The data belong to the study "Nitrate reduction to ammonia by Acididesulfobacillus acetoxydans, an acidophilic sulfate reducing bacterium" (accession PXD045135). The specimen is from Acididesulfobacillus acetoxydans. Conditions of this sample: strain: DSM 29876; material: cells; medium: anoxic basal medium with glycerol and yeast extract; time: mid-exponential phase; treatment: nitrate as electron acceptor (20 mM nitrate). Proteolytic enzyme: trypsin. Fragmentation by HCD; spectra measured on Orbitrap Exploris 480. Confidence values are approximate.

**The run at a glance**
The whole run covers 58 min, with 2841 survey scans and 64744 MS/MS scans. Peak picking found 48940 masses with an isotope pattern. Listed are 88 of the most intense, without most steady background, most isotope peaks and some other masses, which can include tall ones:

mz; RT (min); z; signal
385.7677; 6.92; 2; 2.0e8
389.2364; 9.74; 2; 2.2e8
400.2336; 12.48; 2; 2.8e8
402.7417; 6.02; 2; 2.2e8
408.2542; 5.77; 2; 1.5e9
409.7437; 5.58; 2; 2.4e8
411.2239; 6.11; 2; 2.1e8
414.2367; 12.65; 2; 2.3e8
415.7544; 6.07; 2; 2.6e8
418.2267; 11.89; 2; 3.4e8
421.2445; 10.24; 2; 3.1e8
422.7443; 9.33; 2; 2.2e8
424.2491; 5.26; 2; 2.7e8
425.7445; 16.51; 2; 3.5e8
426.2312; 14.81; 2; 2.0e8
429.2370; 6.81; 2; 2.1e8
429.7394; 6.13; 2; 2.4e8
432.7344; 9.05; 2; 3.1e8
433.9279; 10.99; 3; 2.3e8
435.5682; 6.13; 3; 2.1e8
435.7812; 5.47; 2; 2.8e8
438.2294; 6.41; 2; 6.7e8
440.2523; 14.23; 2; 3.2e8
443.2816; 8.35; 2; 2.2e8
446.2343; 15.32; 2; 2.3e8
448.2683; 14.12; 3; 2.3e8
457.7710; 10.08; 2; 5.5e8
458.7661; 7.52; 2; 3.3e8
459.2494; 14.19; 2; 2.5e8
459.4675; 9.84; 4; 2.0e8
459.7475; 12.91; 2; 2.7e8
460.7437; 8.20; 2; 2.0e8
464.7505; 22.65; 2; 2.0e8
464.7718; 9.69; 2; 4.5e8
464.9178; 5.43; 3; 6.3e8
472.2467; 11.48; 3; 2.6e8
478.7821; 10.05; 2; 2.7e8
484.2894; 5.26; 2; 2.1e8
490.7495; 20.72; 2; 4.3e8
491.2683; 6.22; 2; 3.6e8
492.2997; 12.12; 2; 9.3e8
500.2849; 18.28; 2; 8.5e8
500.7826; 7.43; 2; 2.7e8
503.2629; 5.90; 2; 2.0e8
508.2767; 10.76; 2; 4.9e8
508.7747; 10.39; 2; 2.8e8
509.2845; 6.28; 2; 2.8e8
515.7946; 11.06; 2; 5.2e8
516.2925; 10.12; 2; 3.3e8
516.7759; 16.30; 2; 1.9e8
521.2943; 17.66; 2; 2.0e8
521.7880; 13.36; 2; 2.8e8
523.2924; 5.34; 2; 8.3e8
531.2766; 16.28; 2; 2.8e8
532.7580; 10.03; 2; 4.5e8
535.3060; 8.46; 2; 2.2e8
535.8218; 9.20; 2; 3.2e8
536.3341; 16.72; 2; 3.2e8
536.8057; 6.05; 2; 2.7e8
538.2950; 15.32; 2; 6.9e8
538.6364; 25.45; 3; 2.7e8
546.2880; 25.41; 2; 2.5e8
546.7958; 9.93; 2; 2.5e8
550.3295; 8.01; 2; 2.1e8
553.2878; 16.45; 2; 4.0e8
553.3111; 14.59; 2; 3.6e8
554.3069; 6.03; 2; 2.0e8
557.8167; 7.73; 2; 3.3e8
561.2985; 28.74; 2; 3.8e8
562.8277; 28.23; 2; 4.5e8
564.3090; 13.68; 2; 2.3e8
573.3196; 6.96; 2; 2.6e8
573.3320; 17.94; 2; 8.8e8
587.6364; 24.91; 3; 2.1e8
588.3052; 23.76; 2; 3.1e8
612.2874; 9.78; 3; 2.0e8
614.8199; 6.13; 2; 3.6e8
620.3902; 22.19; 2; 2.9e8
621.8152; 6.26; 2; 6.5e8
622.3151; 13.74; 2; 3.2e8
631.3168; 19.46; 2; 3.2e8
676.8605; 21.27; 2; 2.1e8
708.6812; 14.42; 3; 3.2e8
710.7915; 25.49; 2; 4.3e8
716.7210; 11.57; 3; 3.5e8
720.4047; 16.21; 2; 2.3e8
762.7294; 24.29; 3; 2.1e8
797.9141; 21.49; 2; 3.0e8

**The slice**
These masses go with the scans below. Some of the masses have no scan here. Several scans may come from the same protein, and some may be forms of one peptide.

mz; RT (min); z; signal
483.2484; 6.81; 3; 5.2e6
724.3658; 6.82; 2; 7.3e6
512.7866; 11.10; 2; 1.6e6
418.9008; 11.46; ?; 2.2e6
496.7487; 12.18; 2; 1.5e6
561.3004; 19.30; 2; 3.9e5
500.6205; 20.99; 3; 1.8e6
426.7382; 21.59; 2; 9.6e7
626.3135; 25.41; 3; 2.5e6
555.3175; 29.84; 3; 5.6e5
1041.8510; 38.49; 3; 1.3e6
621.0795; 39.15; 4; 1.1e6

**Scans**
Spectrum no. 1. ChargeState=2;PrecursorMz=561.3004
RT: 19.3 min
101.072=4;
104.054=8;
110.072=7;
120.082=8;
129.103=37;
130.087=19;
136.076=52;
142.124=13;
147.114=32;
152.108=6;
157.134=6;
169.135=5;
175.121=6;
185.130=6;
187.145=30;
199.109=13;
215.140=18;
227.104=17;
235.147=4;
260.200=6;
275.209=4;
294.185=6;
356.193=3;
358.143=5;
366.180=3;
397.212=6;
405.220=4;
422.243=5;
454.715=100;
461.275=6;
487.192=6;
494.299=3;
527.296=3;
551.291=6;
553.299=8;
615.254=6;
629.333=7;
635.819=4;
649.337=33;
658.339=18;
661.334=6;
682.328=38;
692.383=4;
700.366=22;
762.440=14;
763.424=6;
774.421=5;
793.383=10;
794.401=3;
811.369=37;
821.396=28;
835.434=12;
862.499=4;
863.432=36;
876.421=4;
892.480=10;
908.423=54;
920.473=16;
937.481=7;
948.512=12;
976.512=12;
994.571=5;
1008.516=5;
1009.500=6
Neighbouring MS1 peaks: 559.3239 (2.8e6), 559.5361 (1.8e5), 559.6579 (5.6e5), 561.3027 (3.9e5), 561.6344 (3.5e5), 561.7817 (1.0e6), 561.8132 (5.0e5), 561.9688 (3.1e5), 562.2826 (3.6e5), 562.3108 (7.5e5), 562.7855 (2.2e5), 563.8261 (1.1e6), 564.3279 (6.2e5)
Fragment ions:
y1	147.114
y2	294.185
y5	661.334
y6	774.421
y7	937.481
y8	1008.516
b2	185.130
b4	461.275
y1-H2O	129.103
y1-NH3	130.087
y7-NH3	920.473
a2	157.134
imm(H)	110.072
imm(F)	120.082
imm(Y)	136.076
Suggested sequence: IAYLTEHFK
Conf.: 90%
Other possibilities: -
Likely co-fragmented peptide: RETLEAYIK/2 at m/z 561.81, with y2 260.200, y4 494.299, b5 629.333, b6 700.366, b7 863.432, b8 976.512

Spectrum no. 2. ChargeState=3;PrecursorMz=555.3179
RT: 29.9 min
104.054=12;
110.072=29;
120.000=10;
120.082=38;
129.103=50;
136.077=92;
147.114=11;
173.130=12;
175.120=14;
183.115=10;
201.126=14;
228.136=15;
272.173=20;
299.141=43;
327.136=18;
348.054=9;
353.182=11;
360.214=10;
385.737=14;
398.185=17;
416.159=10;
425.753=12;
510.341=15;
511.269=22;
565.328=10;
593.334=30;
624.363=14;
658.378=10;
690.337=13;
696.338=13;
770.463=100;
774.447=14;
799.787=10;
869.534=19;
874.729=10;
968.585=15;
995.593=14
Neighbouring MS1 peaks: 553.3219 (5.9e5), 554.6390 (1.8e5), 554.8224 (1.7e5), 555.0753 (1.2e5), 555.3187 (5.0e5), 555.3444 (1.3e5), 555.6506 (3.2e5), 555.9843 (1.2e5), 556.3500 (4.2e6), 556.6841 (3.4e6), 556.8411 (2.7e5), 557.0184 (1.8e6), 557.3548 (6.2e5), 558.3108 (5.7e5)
Fragment ions:
y1	147.114
y4	510.341
y6	770.463
y6^2	385.737
y7	869.534
y8	968.585
b2	327.136
b6	696.338
y1-H2O	129.103
a2	299.141
internal-LN	228.136
internal-PYH	398.185
internal-PYHI	511.269
imm(H)	110.072
imm(Y)	136.077
Suggested sequence: YYLNAAVVPYHILK
Conf.: 90%
Other possibilities: -

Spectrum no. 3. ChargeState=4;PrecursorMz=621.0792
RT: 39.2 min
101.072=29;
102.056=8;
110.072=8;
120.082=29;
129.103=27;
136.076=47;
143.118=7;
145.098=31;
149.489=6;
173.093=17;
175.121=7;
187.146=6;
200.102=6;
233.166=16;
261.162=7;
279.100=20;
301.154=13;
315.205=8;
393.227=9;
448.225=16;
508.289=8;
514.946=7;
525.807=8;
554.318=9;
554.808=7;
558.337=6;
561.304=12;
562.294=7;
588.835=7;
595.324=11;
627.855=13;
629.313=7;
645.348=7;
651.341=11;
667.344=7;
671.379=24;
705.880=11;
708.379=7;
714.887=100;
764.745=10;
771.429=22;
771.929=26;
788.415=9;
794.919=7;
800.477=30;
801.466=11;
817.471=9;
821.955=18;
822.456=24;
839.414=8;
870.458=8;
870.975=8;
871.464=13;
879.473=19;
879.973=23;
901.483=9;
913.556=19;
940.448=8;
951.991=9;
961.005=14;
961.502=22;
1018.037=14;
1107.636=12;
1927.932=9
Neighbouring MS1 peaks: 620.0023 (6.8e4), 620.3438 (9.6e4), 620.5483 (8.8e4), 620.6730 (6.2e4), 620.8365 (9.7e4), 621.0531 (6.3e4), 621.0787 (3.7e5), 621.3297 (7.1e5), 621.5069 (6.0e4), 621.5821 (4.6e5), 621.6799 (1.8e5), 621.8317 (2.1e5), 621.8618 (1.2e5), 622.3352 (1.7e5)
Fragment ions:
y3	315.205
y5	558.337
y7	800.477
y8	913.556
y9^2	525.807
y10	1107.636
y10^2	554.318
y11^2	627.855
y12^2	671.379
y13^2	714.887
y14^2	771.429
y15^2	821.955
y16^2	879.473
y17^2	961.005
b2	173.093
b3	301.154
b4	448.225
b5	561.304
b7	839.414
b8	940.448
y1-H2O	129.103
y13-H2O^2	705.880
y16-H2O^2	870.458
y17-H2O^2	951.991
a2	145.098
internal-FL-CO	233.166
internal-FL	261.162
internal-YD	279.100
imm(Q)	101.072
imm(E)	102.056
imm(H)	110.072
imm(F)	120.082
imm(Y)	136.076
y14^2 iso1	771.929
y15^2 iso1	822.456
y16^2 iso1	879.973
y17^2 iso1	961.502
Suggested sequence: TAQFLYDTLSSFGHLELSRPAK
Conf.: 99%
Other possibilities: -

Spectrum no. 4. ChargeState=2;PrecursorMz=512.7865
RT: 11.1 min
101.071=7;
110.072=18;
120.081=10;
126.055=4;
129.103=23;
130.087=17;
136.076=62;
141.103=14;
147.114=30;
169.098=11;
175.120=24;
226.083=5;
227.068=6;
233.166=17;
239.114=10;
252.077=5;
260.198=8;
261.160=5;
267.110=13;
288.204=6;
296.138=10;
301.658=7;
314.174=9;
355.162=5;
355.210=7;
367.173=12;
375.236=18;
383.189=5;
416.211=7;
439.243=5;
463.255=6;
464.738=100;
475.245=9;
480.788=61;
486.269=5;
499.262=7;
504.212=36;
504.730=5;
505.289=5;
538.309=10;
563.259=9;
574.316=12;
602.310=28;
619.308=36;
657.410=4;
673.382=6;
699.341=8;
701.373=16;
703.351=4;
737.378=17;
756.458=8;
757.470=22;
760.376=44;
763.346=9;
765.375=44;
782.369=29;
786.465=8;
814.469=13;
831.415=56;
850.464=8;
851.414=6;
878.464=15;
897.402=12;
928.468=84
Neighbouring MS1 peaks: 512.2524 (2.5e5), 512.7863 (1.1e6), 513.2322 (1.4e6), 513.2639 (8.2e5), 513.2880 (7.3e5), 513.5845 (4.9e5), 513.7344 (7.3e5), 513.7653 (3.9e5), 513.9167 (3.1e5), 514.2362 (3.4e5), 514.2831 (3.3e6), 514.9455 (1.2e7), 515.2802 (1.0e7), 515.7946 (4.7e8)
Fragment ions:
y1	147.114
y2	260.198
b5	602.310
b5^2	301.658
b6	765.375
b6^2	383.189
b7	878.464
y1-H2O	129.103
y1-NH3	130.087
b5-CH4SO	538.309
b6-CH4SO	701.373
a5	574.316
a6	737.378
a7	850.464
parent-CH4SO^2	480.788
imm(Y)	136.076
Suggested sequence: RAM[+15.9949]LNYLK
Conf.: 90%
Other possibilities: -
Likely co-fragmented peptide: QDYDESIR/2 at m/z 513.23, with y1 175.120, y2 288.204, y3 375.236, y5 619.308, y6 782.369, y7 897.402

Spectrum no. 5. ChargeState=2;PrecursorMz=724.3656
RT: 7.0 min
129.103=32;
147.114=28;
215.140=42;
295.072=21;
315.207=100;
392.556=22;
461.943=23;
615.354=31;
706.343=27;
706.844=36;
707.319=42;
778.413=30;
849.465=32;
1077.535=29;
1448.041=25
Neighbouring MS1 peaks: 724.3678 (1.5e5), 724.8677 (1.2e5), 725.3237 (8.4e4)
Fragment ions:
y1	147.114
y3	315.207
y6	615.354
y7	778.413
y8	849.465
y10	1077.535
y1-H2O	129.103
a2	215.140
Suggested sequence: ELQNNAYGKDPAK
Conf.: 90%
Other possibilities: -

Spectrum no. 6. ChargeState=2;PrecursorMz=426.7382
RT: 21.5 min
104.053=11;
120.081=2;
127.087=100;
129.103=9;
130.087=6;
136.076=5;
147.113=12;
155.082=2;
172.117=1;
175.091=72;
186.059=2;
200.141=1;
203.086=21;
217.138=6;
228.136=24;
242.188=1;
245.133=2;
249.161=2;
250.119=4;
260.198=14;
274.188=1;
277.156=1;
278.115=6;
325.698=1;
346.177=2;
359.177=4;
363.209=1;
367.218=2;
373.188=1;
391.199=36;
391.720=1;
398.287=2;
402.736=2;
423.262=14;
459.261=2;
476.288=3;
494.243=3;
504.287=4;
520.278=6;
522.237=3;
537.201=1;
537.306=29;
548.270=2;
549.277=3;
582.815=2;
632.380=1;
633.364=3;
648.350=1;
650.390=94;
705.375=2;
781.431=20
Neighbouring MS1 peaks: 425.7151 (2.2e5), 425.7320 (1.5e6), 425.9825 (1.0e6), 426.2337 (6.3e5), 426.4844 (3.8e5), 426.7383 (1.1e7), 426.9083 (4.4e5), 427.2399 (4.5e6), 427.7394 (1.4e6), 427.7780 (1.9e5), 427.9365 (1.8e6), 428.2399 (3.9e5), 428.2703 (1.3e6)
Fragment ions:
y1	147.113
y2	260.198
y3	423.262
y4	537.306
y5	650.390
y5^2	325.698
y6	781.431
b2	203.086
y1-H2O	129.103
y1-NH3	130.087
y2-H2O	242.188
y4-NH3	520.278
y5-NH3	633.364
a2	175.091
internal-LN-CO	200.141
internal-ML-CO	217.138
internal-LN	228.136
internal-ML	245.133
internal-YL-CO	249.161
internal-NY-CO	250.119
internal-YL	277.156
internal-NY	278.115
internal-MLN	359.177
internal-LNY	391.199
internal-LNYL	504.287
internal-MLNY	522.237
imm(M)	104.053
imm(Y)	136.076
Suggested sequence: AMLNYLK
Conf.: 95%
Other possibilities: -

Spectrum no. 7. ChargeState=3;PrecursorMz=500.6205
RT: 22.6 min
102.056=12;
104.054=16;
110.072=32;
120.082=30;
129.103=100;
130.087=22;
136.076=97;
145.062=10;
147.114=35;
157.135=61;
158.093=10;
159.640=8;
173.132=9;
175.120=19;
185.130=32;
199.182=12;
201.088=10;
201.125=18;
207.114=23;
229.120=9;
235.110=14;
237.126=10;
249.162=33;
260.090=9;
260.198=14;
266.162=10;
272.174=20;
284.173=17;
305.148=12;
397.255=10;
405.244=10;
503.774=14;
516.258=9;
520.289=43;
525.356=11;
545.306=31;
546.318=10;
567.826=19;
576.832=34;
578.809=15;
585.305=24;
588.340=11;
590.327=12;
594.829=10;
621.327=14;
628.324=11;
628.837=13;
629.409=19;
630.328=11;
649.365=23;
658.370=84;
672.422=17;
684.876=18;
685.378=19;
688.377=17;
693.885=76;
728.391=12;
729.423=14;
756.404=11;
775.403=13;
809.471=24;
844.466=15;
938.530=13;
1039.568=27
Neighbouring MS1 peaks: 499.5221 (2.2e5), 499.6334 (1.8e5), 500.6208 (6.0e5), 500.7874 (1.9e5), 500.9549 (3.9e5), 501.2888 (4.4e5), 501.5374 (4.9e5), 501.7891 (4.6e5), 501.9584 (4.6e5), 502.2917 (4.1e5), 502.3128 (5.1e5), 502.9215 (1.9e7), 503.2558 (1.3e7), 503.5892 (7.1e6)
Against scan 1, this peptide measures about 378.25 Da heavier. The peaks in common include that scan's b2 and y1. Moved by the same mass: that scan's y5 to 1039.568 (y8 here).
Fragment ions:
y1	147.114
y2	284.173
y3	397.255
y4	525.356
y5	672.422
y6	809.471
y6^2	405.244
y7	938.530
y8	1039.568
y8^2	520.289
y9^2	576.832
y10^2	658.370
y11^2	693.885
b2	185.130
y1-H2O	129.103
y1-NH3	130.087
y2-H2O	266.162
y9-H2O^2	567.826
y10-H2O^2	649.365
y11-H2O^2	684.876
y11-NH3^2	685.378
a2	157.135
internal-AY-CO	207.114
internal-AY	235.110
imm(E)	102.056
imm(H)	110.072
imm(F)	120.082
imm(Y)	136.076
Suggested sequence: IAYLTEHFKLHK
Conf.: 99%
Other possibilities: -

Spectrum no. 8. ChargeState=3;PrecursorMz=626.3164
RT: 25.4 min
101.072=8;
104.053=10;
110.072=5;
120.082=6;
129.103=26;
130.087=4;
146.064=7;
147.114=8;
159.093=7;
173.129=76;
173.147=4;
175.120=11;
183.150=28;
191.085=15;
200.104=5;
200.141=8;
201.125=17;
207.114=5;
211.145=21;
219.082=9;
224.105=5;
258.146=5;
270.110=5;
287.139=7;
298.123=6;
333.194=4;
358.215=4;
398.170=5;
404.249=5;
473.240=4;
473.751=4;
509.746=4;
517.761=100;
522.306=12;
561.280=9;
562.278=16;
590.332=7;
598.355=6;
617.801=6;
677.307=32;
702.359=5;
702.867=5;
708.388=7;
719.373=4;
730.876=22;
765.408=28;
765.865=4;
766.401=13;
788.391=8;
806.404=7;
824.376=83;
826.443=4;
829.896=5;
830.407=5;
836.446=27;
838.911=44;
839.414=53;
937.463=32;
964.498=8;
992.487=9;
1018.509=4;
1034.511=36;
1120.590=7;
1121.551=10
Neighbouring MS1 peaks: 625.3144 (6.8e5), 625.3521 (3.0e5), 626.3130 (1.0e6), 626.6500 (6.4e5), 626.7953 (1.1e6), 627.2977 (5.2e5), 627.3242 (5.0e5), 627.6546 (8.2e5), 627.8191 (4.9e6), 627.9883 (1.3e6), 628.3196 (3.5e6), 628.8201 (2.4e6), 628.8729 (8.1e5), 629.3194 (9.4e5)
Fragment ions:
y1	147.114
y3	404.249
y4	590.332
y5	719.373
y6	806.404
y7	992.487
y8	1120.590
y10^2	702.359
y11^2	730.876
y12^2	788.391
y13^2	838.911
b2	201.125
y1-H2O	129.103
y1-NH3	130.087
y2-H2O	258.146
y13-H2O^2	829.896
y13-NH3^2	830.407
a2	173.129
internal-DGP	270.110
imm(W)	159.093
y10^2 iso1	702.867
y13^2 iso1	839.414
Suggested sequence: TVTDGPWKWSEWKEK
Conf.: 99%
Other possibilities: -
Likely co-fragmented peptide: ESAQAGWTFVR/2 at m/z 626.31, with y1 175.120, y4 522.306, y5 708.388, y6 765.408, y7 836.446, y8 964.498

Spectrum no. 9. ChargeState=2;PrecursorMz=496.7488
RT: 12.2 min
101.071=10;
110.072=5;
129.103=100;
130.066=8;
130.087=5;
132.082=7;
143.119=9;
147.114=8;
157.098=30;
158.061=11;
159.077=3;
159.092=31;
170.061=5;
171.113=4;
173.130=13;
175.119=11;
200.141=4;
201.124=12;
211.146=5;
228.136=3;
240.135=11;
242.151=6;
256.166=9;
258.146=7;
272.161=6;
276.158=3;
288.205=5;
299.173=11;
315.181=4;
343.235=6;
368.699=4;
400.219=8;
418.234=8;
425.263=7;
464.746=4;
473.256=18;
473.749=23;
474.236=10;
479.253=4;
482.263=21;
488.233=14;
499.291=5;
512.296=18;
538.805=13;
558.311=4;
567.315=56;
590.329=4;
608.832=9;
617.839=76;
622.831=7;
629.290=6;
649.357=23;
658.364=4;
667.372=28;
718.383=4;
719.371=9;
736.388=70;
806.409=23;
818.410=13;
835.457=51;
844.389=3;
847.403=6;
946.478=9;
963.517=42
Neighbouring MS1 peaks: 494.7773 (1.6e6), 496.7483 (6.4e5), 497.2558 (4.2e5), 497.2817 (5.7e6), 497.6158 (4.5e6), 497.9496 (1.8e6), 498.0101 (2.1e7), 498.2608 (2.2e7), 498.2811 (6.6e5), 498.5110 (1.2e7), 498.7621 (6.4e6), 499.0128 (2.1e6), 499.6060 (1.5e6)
Against scan 8, this peptide measures about 884.44 Da lighter. The peaks in common include that scan's y1, y4, y5 and y6.
Fragment ions:
y1	147.114
y2	276.158
y4	590.329
y5	719.371
y6	806.409
y1-H2O	129.103
y1-NH3	130.087
y2-H2O	258.146
parent-NH3^2	488.233
imm(W)	159.092
Suggested sequence: WSEWKEK
Conf.: 90%
Other possibilities: -
Likely co-fragmented peptide: GVVTGIQVSHSHIR/3 at m/z 497.28, with b2 157.098, y1 175.119, b3 256.166, y2 288.205, y3 425.263, y4 512.296, y5 649.357, y6 736.388, y7 835.457, y8 963.517

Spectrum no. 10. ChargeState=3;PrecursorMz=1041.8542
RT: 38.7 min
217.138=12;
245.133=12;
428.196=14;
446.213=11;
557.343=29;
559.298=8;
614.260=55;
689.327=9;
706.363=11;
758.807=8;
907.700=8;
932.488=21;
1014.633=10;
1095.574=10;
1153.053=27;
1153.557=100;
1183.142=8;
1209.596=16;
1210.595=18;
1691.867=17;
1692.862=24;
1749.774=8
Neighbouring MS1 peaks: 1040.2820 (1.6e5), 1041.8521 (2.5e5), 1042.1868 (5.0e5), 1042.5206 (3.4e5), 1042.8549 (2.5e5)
Fragment ions:
y5	557.343
y8	932.488
y10	1209.596
y22^2	1153.053
b2	245.133
b4	446.213
b5	559.298
b6	706.363
b4-H2O	428.196
a2	217.138
internal-PGSWAD	614.260
y10 iso1	1210.595
Suggested sequence: IMNSLFLPGSWADPGSAAVNYPYDPNKAK
Conf.: 90%
Other possibilities: -

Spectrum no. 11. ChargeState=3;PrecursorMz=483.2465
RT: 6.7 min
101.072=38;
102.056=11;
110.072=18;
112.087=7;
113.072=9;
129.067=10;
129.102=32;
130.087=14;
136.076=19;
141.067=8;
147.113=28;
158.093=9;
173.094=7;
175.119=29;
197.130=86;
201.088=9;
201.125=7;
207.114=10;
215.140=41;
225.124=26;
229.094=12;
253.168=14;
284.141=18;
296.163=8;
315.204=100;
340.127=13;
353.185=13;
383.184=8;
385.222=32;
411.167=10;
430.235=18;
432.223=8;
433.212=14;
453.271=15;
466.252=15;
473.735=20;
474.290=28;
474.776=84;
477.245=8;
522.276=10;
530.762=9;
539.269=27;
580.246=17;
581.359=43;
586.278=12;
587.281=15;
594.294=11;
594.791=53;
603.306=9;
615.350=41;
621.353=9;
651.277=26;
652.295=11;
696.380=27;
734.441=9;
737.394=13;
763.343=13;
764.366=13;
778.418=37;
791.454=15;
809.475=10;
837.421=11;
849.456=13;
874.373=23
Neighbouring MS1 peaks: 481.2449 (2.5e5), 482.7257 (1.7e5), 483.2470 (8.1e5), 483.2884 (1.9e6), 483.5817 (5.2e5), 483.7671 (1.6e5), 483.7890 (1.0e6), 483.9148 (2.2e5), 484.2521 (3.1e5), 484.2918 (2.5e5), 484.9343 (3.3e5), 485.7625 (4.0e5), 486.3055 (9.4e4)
The same neutral mass as scan 5, at another charge and at about the same time. The peaks in common include that scan's y1, y3, y6, y7 and y8.
Fragment ions:
y1	147.113
y3	315.204
y4	430.235
y6	615.350
y7	778.418
y8	849.456
y10^2	539.269
y11^2	603.306
y1-H2O	129.102
y1-NH3	130.087
y2-NH3	201.125
y9-NH3^2	473.735
y10-NH3^2	530.762
y11-H2O^2	594.294
y11-NH3^2	594.791
b2-H2O	225.124
b3-H2O	353.185
a1	102.056
a2	215.140
parent-H2O^3	477.245
imm(Q)	101.072
imm(Y)	136.076
Suggested sequence: ELQNNAYGKDPAK
Conf.: 99%
Other possibilities: -
Likely co-fragmented peptide: IRDHVLGR/2 at m/z 483.29, with y1 175.119, b3 385.222, y5 581.359, b5 621.353, y6 696.380, b6 734.441, b7 791.454

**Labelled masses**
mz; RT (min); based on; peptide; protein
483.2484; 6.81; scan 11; ELQNNAYGKDPAK; Oligopeptide-binding protein AppA (A0A8S0X2W0)
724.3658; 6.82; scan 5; ELQNNAYGKDPAK; Oligopeptide-binding protein AppA (A0A8S0X2W0)
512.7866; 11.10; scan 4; RAM[+15.9949]LNYLK; rpsO
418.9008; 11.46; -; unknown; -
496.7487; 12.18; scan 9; WSEWKEK; Oligopeptide-binding protein AppA (A0A8S0X2W0)
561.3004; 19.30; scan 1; IAYLTEHFK; rpsO
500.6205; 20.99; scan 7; IAYLTEHFKLHK; rpsO
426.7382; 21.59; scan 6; AMLNYLK; rpsO
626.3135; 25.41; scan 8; TVTDGPWKWSEWKEK; Oligopeptide-binding protein AppA (A0A8S0X2W0)
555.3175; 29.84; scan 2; YYLNAAVVPYHILK; Oligopeptide-binding protein AppA (A0A8S0X2W0)
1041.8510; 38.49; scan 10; IMNSLFLPGSWADPGSAAVNYPYDPNKAK; Oligopeptide-binding protein AppA (A0A8S0X2W0)
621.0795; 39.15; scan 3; TAQFLYDTLSSFGHLELSRPAK; N-acyl-L-amino acid amidohydrolase (A0A8S0X6S2)

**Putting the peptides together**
- Scans 1, 4, 6 and 7: 4 peptides of Small ribosomal subunit protein uS15 (rpsO, A0A8S0VY29). These scans cover residues 35-46 and 63-70 of its 88 residues.
- Scans 2, 5, 8, 9, 10 and 11: 5 peptides of Oligopeptide-binding protein AppA (DEACI_0156, A0A8S0X2W0). These scans cover residues 178-191, 197-224 and 343-371 of its 562 residues.